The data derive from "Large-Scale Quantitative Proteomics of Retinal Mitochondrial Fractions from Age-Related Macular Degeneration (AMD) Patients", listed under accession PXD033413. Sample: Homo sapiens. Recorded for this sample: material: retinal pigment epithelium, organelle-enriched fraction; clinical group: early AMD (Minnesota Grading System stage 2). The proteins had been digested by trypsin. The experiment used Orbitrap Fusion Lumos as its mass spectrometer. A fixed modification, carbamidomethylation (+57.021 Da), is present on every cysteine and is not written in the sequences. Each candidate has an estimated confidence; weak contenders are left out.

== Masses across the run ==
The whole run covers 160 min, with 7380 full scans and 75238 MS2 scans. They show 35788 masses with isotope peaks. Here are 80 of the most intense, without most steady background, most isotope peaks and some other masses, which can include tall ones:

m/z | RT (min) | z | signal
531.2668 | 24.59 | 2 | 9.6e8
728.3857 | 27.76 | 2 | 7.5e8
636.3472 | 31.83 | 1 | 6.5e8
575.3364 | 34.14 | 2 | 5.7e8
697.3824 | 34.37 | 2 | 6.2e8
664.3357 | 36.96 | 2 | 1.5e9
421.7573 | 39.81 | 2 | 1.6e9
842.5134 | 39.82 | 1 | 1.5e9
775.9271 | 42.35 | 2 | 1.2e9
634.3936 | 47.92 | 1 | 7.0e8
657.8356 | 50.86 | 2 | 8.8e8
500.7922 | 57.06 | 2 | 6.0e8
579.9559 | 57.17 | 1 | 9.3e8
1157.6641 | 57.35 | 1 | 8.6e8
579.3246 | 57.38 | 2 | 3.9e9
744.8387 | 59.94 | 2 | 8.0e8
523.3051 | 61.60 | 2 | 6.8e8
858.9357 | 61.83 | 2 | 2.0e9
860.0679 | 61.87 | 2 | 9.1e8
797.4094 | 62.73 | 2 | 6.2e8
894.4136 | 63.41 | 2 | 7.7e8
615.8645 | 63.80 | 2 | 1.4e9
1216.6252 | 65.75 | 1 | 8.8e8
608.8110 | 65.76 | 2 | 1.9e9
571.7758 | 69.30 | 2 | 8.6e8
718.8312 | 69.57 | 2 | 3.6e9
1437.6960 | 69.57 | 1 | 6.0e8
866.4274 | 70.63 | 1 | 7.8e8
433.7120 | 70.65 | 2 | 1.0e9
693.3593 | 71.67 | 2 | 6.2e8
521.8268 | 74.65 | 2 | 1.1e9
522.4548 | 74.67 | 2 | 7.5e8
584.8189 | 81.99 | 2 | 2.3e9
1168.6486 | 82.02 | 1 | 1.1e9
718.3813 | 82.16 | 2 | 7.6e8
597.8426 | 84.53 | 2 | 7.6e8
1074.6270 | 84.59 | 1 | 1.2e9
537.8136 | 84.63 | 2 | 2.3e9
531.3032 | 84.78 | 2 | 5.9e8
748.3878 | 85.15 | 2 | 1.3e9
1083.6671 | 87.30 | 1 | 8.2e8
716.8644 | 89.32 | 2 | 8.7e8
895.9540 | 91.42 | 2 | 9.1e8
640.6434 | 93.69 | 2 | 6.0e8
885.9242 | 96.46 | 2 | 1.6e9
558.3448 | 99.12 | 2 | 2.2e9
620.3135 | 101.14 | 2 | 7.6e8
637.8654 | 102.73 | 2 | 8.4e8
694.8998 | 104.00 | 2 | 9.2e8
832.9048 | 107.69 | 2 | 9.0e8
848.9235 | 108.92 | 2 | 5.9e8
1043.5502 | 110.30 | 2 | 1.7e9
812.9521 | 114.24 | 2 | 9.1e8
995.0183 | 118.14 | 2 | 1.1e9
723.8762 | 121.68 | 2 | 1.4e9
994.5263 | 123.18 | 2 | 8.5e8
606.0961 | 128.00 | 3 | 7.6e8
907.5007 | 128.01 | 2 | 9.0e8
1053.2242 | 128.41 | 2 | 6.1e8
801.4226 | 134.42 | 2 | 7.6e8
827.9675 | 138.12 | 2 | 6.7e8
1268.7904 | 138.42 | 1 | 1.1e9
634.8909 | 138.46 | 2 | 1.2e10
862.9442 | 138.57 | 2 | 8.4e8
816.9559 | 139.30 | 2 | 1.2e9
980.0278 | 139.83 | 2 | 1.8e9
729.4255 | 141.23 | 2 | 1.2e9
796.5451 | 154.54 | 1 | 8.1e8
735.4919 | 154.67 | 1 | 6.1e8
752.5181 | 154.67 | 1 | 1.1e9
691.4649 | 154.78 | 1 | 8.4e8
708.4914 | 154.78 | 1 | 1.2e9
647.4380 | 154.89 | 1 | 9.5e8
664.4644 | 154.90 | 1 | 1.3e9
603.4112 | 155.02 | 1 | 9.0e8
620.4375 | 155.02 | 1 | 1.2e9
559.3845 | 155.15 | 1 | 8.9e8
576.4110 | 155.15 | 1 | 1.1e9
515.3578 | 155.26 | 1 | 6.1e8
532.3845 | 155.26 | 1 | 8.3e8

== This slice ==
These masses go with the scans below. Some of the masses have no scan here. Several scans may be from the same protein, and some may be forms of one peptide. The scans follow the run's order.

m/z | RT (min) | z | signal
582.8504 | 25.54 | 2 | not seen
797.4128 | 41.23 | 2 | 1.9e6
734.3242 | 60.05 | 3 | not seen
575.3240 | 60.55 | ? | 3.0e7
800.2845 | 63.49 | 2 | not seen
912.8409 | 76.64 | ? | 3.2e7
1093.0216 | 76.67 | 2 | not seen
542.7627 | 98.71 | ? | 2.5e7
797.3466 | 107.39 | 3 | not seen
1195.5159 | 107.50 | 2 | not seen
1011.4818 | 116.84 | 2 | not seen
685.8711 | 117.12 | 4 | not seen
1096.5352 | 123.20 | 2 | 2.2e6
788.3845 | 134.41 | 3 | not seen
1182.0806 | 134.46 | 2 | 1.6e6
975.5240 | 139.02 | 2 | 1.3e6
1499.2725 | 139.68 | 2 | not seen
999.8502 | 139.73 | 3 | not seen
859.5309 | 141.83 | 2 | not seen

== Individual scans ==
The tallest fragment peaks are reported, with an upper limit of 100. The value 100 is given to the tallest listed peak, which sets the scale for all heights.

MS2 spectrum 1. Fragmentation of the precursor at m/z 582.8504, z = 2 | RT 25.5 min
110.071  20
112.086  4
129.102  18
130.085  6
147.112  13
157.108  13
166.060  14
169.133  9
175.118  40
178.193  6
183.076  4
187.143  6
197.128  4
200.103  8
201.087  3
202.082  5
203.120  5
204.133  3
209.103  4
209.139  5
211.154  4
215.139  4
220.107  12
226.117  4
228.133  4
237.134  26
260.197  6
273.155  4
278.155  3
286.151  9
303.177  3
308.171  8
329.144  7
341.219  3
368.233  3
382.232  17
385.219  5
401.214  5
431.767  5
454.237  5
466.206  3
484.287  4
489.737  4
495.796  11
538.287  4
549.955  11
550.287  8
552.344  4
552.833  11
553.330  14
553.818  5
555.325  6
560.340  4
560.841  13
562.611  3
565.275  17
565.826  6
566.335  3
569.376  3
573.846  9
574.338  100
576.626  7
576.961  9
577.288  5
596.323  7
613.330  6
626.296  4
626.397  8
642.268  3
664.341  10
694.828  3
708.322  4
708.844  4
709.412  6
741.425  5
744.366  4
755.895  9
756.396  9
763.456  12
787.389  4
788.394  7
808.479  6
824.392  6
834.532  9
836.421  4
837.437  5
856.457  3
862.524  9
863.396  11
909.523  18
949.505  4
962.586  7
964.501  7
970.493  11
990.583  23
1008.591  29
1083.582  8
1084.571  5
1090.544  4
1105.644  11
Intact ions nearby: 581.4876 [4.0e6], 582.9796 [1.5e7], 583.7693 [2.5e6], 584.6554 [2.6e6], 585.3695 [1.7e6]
ID: RVTVLGHVQR
Probability: 99%
Lower-ranked matches: none found
From: ATP-dependent 6-phosphofructokinase, liver type (PFKL, P17858) (or a close relative)
Assignments:
175.12,y1
303.18,y2
596.32,y5
709.41,y6
808.48,y7
909.52,y8
1008.59,y9
569.38,b5
626.40,b6
763.46,b7
382.23,b7²⁺
862.52,b8
431.77,b8²⁺
990.58,b9
495.80,b9²⁺
157.11,y1-H2O
286.15,y2-NH3
385.22,y3-NH3
552.34,b5-NH3
834.53,a8
962.59,a9
573.85,p-H2O²⁺
574.34,p-NH3²⁺
308.17,int(LGH)
110.07,immonium H
112.09,immonium R-NH3

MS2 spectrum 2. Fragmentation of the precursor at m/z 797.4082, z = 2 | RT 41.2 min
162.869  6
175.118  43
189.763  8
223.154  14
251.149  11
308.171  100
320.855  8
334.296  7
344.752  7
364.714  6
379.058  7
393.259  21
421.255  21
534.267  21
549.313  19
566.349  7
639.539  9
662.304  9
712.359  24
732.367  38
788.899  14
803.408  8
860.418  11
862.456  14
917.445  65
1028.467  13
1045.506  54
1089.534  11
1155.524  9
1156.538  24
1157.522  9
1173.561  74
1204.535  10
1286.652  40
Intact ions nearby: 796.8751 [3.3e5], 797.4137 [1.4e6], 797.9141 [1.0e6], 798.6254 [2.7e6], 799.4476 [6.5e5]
ID: LGHLQQGGAPTPFDR
Probability: 99%
Lower-ranked matches: none found
From: ATP-dependent 6-phosphofructokinase, liver type (PFKL, P17858)
Assignments:
175.12,y1
534.27,y4
732.37,y6
803.41,y7
860.42,y8
917.45,y9
1045.51,y10
1173.56,y11
1286.65,y12
712.36,y13²⁺
308.17,b3
421.26,b4
549.31,b5
862.46,b9
1028.47,y10-NH3
1156.54,y11-NH3
393.26,a4
788.90,p-NH3²⁺
223.15,int(HL-CO)
251.15,int(HL)

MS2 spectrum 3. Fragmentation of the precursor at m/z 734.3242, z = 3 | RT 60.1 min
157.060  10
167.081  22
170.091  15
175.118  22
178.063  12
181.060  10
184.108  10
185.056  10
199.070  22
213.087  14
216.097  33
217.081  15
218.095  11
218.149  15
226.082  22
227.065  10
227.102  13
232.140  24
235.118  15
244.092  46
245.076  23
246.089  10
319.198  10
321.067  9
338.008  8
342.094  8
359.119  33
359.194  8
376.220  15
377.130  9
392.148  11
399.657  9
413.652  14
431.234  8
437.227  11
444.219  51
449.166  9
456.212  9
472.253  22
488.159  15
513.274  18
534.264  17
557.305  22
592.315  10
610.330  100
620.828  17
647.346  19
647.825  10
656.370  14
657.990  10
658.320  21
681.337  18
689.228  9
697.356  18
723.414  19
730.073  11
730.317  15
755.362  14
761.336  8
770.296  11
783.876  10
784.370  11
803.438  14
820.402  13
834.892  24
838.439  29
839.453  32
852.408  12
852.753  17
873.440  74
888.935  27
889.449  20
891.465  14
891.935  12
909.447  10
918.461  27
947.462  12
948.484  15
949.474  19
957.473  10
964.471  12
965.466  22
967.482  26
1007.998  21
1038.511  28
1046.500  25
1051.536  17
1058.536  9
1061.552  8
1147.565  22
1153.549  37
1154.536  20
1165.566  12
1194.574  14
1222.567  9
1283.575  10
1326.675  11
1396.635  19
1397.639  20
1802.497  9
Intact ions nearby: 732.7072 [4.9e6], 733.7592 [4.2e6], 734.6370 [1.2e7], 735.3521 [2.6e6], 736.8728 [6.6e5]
ID: NEDEFGLNEDAEDLPHQTK
Probability: 99%
Lower-ranked matches: none found
From: DmX-like protein 1 (DMXL1, Q9Y485)
Assignments:
376.22,y3
513.27,y4
610.33,y5
723.41,y6
838.44,y7
967.48,y8
1038.51,y9
1153.55,y10
1396.64,y12
755.36,y13²⁺
783.88,y14²⁺
244.09,b2
359.12,b3
488.16,b4
359.19,y3-NH3
592.32,y5-H2O
949.47,y8-H2O
226.08,b2-H2O
227.07,b2-NH3
342.09,b3-NH3
216.10,a2
392.15,int(DEF)
449.17,int(DEFG)
1397.64,y12 13C

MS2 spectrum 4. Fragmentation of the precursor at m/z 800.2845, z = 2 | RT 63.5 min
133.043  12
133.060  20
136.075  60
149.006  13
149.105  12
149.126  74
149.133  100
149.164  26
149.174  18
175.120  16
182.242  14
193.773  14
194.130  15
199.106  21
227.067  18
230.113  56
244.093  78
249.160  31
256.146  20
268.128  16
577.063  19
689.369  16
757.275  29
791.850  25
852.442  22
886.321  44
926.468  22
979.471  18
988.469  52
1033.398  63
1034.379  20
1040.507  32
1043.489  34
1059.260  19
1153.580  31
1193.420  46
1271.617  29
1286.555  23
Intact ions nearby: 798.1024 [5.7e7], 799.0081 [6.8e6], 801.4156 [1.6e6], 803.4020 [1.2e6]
ID: DQYCFECDCFR
Probability: 99%
Lower-ranked matches: none found
From: Histone-lysine N-methyltransferase SMYD3 (SMYD3, Q9H7B4)
Assignments:
175.12,y1
757.28,y5
886.32,y6
1033.40,y7
1193.42,y8
244.09,b2
227.07,b2-NH3
133.04,immonium C(cam)
136.08,immonium Y

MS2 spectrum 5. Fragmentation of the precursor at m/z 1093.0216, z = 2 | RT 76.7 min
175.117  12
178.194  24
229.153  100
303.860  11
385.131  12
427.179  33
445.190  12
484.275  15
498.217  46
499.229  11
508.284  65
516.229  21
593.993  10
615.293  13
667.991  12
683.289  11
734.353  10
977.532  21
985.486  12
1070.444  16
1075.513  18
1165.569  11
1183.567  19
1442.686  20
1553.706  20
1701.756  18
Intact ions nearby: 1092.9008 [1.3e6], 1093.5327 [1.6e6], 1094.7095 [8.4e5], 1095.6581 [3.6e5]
ID: DDLTAVQGTTPYTHSNPGTPI
Probability: 90%
Lower-ranked matches: none found
From: DmX-like protein 1 (DMXL1, Q9Y485)
Assignments:
229.15,y2
484.28,y5
1183.57,y11
1442.69,y14
445.19,b4
516.23,b5
615.29,b6
1701.76,b16
1165.57,y11-H2O
1553.71,y15-NH3
427.18,b4-H2O
498.22,b5-H2O
499.23,int(PYTH)

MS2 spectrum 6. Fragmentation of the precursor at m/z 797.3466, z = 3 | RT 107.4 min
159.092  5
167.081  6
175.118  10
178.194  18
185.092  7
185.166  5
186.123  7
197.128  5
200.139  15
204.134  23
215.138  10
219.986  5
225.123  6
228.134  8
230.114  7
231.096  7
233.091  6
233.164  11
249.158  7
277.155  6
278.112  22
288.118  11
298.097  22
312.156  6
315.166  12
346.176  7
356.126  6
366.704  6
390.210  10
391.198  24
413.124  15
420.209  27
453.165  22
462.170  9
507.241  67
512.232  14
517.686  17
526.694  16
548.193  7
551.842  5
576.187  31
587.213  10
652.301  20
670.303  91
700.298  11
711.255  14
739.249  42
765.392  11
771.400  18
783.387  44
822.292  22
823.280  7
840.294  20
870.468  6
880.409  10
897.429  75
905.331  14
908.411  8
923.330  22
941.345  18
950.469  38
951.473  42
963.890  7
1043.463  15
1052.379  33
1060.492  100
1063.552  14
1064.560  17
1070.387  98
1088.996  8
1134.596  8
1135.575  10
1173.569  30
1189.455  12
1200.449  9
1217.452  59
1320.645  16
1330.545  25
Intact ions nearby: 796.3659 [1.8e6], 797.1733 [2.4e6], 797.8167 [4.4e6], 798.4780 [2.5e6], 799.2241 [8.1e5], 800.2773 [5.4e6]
ID: CHDYYTTEFLYNLYSSEGK
Probability: 99%
Lower-ranked matches: none found
From: ATP-dependent 6-phosphofructokinase, liver type (PFKL, P17858)
Assignments:
204.13,y2
420.21,y4
507.24,y5
670.30,y6
783.39,y7
897.43,y8
1060.49,y9
1173.57,y10
1320.65,y11
298.10,b2
413.12,b3
576.19,b4
739.25,b5
840.29,b6
941.35,b7
1070.39,b8
1217.45,b9
1330.55,b10
186.12,y2-H2O
315.17,y3-H2O
880.41,y8-NH3
1043.46,y9-NH3
822.29,b6-H2O
923.33,b7-H2O
462.17,b7-H2O²⁺
1052.38,b8-H2O
526.69,b8-H2O²⁺
548.19,a4
711.26,a5
1189.46,a9
200.14,int(NL-CO)
228.13,int(NL)
231.10,int(TE)
249.16,int(LY-CO)
277.16,int(LY)
278.11,int(YN)
391.20,int(LYN)
Apparently also in the isolation window: ELSEALGQIFDSQR, charge 2, m/z 796.90; its peaks: y1 175.12, y3 390.21, y5 652.30, y6 765.39, y8 950.47, y9 1063.55, y10 1134.60

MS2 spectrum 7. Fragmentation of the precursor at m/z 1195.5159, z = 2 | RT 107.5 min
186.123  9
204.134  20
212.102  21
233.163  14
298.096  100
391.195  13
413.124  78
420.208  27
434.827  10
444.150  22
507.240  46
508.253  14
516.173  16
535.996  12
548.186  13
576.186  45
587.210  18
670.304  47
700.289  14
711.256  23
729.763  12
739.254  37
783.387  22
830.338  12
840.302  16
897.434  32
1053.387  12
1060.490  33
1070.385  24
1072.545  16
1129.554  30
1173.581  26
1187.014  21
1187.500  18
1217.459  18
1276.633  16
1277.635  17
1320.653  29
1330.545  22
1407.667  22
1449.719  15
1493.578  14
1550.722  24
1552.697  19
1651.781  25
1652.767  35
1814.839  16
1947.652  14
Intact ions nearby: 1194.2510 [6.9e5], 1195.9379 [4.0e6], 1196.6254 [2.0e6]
The same neutral mass as scan 6, in a different charge state and at about the same time. The peaks in common include scan 6's y4, y5, y6, y7, y8, y9, y10 and y11.
ID: CHDYYTTEFLYNLYSSEGK
Probability: 99%
Lower-ranked matches: none found
From: ATP-dependent 6-phosphofructokinase, liver type (PFKL, P17858)
Assignments:
204.13,y2
420.21,y4
507.24,y5
670.30,y6
783.39,y7
897.43,y8
1060.49,y9
1173.58,y10
1320.65,y11
1550.72,y13
1651.78,y14
1814.84,y15
298.10,b2
413.12,b3
576.19,b4
739.25,b5
840.30,b6
1070.39,b8
1217.46,b9
1330.55,b10
1493.58,b11
186.12,y2-H2O
711.26,a5
1187.01,p-NH3²⁺
391.20,int(LYN)

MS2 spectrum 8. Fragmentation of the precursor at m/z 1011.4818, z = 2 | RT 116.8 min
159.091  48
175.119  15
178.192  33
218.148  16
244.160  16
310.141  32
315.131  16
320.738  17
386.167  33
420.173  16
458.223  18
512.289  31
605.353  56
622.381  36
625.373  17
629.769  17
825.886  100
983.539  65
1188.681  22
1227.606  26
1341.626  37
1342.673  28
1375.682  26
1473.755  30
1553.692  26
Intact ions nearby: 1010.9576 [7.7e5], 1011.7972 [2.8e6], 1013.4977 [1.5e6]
ID: GADAAYVFEDPFNIHDLK
Probability: 90%
Lower-ranked matches: none found
From: ATP-dependent 6-phosphofructokinase, liver type (PFKL, P17858)
Assignments:
512.29,y4
625.37,y5
983.54,y8
1227.61,y10
1473.76,y12
315.13,b4
386.17,b5

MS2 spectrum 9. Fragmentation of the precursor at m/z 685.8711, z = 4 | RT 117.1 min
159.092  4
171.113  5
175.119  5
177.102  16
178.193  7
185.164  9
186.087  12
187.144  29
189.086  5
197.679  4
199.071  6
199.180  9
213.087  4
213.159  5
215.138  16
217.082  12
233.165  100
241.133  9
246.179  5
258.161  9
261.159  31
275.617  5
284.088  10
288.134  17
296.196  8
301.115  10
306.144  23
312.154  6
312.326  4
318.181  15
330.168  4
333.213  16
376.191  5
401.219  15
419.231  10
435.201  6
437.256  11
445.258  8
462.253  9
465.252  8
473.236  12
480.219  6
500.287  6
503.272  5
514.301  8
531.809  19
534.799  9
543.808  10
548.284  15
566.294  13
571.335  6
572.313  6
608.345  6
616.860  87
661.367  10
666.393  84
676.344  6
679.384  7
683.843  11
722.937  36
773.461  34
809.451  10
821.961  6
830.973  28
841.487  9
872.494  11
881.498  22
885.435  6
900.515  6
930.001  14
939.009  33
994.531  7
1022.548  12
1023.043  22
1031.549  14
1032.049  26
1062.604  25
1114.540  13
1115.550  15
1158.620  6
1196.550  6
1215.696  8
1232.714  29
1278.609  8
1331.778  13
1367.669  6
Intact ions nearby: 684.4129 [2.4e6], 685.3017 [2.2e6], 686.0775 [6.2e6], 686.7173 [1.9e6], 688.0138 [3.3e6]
ID: FIGFTLGQDTDTLVGLPRPIHESVK
Probability: 99%
Lower-ranked matches: none found
From: Striatin-interacting protein 2 (STRIP2, Q9ULQ0)
Assignments:
246.18,y2
333.21,y3
462.25,y4
809.45,y7
1062.60,y9
531.81,y9²⁺
1232.71,y11
616.86,y11²⁺
1331.78,y12
666.39,y12²⁺
722.94,y13²⁺
773.46,y14²⁺
830.97,y15²⁺
881.50,y16²⁺
939.01,y17²⁺
1031.55,y19²⁺
261.16,b2
318.18,b3
465.25,b4
566.29,b5
679.38,b6
1215.70,y11-NH3
608.35,y11-NH3²⁺
821.96,y15-H2O²⁺
872.49,y16-H2O²⁺
930.00,y17-H2O²⁺
994.53,y18-NH3²⁺
1022.55,y19-H2O²⁺
1023.04,y19-NH3²⁺
548.28,b5-H2O
661.37,b6-H2O
1278.61,b12-H2O
233.17,a2
437.26,a4
171.11,int(IG)
185.16,int(LV-CO)
186.09,int(GQ)
187.14,int(TL-CO)
189.09,int(DT-CO)
199.07,int(DT-H2O)
213.16,int(LV)
215.14,int(TL)
217.08,int(DT)
288.13,int(GFT-H2O)
301.12,int(GQD)
306.14,int(GFT)
312.15,int(DTL-H2O)
330.17,int(DTL)
419.23,int(IGFT)
1032.05,y19²⁺ 13C

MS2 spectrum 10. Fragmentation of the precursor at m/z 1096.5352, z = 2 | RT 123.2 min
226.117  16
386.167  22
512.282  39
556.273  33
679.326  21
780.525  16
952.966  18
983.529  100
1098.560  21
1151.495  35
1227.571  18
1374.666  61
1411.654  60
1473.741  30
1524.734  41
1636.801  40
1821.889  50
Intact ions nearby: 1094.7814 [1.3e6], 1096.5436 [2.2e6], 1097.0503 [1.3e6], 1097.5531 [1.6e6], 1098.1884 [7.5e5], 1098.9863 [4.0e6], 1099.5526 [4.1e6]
Compared with scan 8, the neutral mass is about 170.11 Da heavier. Recurring here: that scan's y4, y8 and y12. Moved by the same mass: scan 8's b5 to 556.27 (b7 here).
ID: AVGADAAYVFEDPFNIHDLK
Probability: 90%
Lower-ranked matches: none found
From: ATP-dependent 6-phosphofructokinase, liver type (PFKL, P17858)
Assignments:
512.28,y4
983.53,y8
1098.56,y9
1374.67,y11
1473.74,y12
1636.80,y13
556.27,b7
679.33,y11-NH3²⁺

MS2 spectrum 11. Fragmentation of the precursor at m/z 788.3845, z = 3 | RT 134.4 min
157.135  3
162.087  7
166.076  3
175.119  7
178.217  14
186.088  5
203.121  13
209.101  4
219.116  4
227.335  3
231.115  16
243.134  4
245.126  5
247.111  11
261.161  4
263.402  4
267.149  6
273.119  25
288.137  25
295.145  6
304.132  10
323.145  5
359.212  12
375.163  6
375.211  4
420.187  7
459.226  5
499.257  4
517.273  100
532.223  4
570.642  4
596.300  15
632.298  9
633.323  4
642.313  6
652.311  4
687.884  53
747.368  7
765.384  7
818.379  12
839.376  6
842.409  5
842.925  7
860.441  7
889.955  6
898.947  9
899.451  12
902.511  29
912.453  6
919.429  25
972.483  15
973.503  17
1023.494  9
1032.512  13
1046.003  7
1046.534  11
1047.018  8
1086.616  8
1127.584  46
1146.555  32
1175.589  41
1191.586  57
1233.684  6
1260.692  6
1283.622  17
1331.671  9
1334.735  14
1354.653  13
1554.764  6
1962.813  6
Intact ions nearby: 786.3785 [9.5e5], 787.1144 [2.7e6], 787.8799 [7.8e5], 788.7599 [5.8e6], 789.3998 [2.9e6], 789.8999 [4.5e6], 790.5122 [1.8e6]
ID: SGQFFLESIAHNITWDPTGSR
Probability: 99%
Lower-ranked matches: none found
From: DmX-like protein 1 (DMXL1, Q9Y485)
Assignments:
175.12,y1
517.27,y5
632.30,y6
818.38,y7
919.43,y8
1032.51,y9
1146.56,y10
1283.62,y11
642.31,y11²⁺
1354.65,y12
1554.76,y14
842.41,y15²⁺
898.95,y16²⁺
273.12,b3
420.19,b4
499.26,y5-H2O
245.13,a3
323.15,int(AHN)
899.45,y16²⁺ 13C

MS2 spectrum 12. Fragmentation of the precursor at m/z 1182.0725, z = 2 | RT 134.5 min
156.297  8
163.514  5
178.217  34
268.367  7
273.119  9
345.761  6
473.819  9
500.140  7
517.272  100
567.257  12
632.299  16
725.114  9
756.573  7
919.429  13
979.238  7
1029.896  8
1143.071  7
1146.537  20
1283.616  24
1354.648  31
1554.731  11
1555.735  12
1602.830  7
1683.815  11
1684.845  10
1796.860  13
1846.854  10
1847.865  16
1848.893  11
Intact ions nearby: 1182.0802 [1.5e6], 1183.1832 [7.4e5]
Same neutral mass as scan 11, at another charge and at about the same time. Shared peaks include scan 11's b3, y5, y6, y8, y10, y11 and y12.
ID: SGQFFLESIAHNITWDPTGSR
Probability: 90%
Lower-ranked matches: none found
From: DmX-like protein 1 (DMXL1, Q9Y485)
Assignments:
517.27,y5
632.30,y6
919.43,y8
1146.54,y10
1283.62,y11
1354.65,y12
1683.82,y15
1796.86,y16
273.12,b3
567.26,b5
1846.85,b16
1847.87,b16 13C

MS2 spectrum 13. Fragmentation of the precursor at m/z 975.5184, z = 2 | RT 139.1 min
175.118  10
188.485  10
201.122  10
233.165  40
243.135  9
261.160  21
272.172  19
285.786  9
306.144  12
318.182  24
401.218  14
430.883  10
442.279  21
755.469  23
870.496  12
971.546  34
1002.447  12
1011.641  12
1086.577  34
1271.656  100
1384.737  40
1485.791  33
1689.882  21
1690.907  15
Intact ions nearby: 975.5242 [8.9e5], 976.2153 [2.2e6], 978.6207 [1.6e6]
Against scan 9, the neutral mass is about 790.43 Da lighter. The peaks in common include that scan's b2 and b3. Moved by the same mass: scan 9's y9 to 272.17 (y2 here), y11 to 442.28 (y4 here).
ID: FIGFTLGQDTDTLVGLPR
Probability: 99%
Lower-ranked matches: none found
From: Striatin-interacting protein 2 (STRIP2, Q9ULQ0)
Assignments:
175.12,y1
272.17,y2
442.28,y4
755.47,y7
870.50,y8
971.55,y9
1086.58,y10
1271.66,y12
1384.74,y13
1485.79,y14
1689.88,y16
261.16,b2
318.18,b3
233.17,a2
306.14,int(GFT)

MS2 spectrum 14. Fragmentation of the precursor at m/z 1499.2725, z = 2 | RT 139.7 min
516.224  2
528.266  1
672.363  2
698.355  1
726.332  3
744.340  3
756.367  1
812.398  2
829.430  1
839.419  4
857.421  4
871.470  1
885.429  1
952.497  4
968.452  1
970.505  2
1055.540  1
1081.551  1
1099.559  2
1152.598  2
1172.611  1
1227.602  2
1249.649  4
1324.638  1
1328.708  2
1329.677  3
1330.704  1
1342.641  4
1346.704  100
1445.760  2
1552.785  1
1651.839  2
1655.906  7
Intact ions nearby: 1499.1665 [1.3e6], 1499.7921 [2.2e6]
ID: TLDGELDLLEQDPLVPPPPSQAPLSAER
Probability: 99%
Lower-ranked matches: none found
From: Striatin-interacting protein 2 (STRIP2, Q9ULQ0)
Assignments:
672.36,y6
871.47,y8
1055.54,y10
1152.60,y11
1249.65,y12
1346.70,y13
1445.76,y14
1655.91,y16
516.22,b5
744.34,b7
857.42,b8
970.51,b9
1099.56,b10
1227.60,b11
1342.64,b12
1552.79,b14
1651.84,b15
1328.71,y13-H2O
1329.68,y13-NH3
726.33,b7-H2O
839.42,b8-H2O
952.50,b9-H2O
1081.55,b10-H2O
1324.64,b12-H2O
829.43,a8

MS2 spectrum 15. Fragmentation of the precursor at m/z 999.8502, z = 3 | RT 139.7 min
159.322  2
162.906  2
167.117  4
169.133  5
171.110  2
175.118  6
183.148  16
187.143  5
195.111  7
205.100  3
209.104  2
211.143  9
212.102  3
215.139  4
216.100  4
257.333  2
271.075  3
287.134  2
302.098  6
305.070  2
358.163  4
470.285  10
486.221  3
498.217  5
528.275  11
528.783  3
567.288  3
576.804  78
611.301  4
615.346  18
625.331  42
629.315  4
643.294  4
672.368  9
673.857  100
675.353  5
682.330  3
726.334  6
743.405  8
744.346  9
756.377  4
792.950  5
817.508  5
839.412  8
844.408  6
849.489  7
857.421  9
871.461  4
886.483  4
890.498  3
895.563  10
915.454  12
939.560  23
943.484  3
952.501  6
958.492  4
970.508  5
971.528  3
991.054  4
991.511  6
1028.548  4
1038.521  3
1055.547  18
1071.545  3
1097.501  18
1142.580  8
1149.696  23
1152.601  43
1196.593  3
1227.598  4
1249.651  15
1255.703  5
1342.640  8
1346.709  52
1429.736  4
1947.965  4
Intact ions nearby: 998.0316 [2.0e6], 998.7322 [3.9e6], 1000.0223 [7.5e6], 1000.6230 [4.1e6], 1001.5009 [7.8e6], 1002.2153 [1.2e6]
The same neutral mass as scan 14, at another charge and at about the same time. The peaks in common include that scan's b11, b12, y6, y8, y10, y11, y12 and y13.
ID: TLDGELDLLEQDPLVPPPPSQAPLSAER
Probability: 99%
Lower-ranked matches: none found
From: Striatin-interacting protein 2 (STRIP2, Q9ULQ0)
Assignments:
175.12,y1
672.37,y6
743.41,y7
871.46,y8
958.49,y9
1055.55,y10
528.28,y10²⁺
1152.60,y11
576.80,y11²⁺
1249.65,y12
625.33,y12²⁺
1346.71,y13
673.86,y13²⁺
215.14,b2
629.32,b6
744.35,b7
857.42,b8
970.51,b9
1227.60,b11
1342.64,b12
287.13,y2-NH3
1038.52,y10-NH3
498.22,b5-H2O
611.30,b6-H2O
726.33,b7-H2O
839.41,b8-H2O
952.50,b9-H2O
187.14,a2
167.12,int(PP-CO)
183.15,int(PL-CO)
195.11,int(PP)
211.14,int(PL)
216.10,int(SQ)
302.10,int(DGE)
358.16,int(ELD)
486.22,int(LEQD)

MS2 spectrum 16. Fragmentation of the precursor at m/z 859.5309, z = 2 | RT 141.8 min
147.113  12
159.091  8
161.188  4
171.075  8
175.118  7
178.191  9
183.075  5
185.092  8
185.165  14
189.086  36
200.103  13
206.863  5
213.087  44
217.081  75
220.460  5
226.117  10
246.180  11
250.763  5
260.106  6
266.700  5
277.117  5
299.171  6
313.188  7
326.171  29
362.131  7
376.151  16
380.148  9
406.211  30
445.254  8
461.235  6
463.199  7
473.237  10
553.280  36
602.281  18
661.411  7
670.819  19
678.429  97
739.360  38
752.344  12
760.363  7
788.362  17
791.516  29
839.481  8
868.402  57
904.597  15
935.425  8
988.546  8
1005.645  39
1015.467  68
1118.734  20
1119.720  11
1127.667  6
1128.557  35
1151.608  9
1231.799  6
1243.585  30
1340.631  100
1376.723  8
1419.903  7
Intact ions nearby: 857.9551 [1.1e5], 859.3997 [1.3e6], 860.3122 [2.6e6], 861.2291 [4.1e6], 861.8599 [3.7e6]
ID: AQVSTLLTLLPPPVLR
Probability: 99%
Lower-ranked matches: none found
From: Trafficking protein particle complex subunit 14 (TRAPPC14, Q8WVR3)
Assignments:
175.12,y1
678.43,y6
791.52,y7
904.60,y8
1005.65,y9
1118.73,y10
1231.80,y11
1419.90,y13
200.10,b2
299.17,b3
661.41,y6-NH3
183.08,b2-NH3
Apparently also in the isolation window: SEYPDLFEWFCVK, charge 2, m/z 860.39; its peaks: y1 147.11, b2 217.08, y2 246.18, b3 380.15, y3 406.21, y4 553.28, y5 739.36, y6 868.40, y7 1015.47, y8 1128.56, y9 1243.59, y10 1340.63

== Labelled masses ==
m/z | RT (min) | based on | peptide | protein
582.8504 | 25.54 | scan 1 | RVTVLGHVQR | PFKL (or a close relative)
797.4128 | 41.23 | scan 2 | LGHLQQGGAPTPFDR | PFKL
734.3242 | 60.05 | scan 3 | NEDEFGLNEDAEDLPHQTK | DMXL1
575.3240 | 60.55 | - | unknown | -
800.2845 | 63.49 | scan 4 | DQYCFECDCFR | SMYD3
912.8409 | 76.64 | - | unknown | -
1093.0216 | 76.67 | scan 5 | DDLTAVQGTTPYTHSNPGTPI | DMXL1
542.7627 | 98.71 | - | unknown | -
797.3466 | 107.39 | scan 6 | CHDYYTTEFLYNLYSSEGK | PFKL
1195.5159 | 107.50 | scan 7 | CHDYYTTEFLYNLYSSEGK | PFKL
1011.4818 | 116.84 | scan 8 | GADAAYVFEDPFNIHDLK | PFKL
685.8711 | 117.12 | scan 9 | FIGFTLGQDTDTLVGLPRPIHESVK | STRIP2
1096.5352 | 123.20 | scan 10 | AVGADAAYVFEDPFNIHDLK | PFKL
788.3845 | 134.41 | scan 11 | SGQFFLESIAHNITWDPTGSR | DMXL1
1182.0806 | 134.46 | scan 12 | SGQFFLESIAHNITWDPTGSR | DMXL1
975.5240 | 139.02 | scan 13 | FIGFTLGQDTDTLVGLPR | STRIP2
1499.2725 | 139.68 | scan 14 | TLDGELDLLEQDPLVPPPPSQAPLSAER | STRIP2
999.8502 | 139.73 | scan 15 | TLDGELDLLEQDPLVPPPPSQAPLSAER | STRIP2
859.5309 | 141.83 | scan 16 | AQVSTLLTLLPPPVLR | TRAPPC14

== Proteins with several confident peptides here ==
- Scans 1, 2, 6, 7, 8 and 10: 5 peptides of ATP-dependent 6-phosphofructokinase, liver type (PFKL, P17858). These scans cover residues 292-301, 586-605, 630-648 and 658-672 of its 780 residues. 1 of the peptides could also come from a close relative.
- Scans 3, 5, 11 and 12: 3 peptides of DmX-like protein 1 (DMXL1, Q9Y485). These scans cover residues 104-124, 2090-2108 and 2702-2722 of its 3027 residues.
- Scans 9, 13, 14 and 15: 3 peptides of Striatin-interacting protein 2 (STRIP2, Q9ULQ0). These scans cover residues 384-411 and 440-464 of its 834 residues.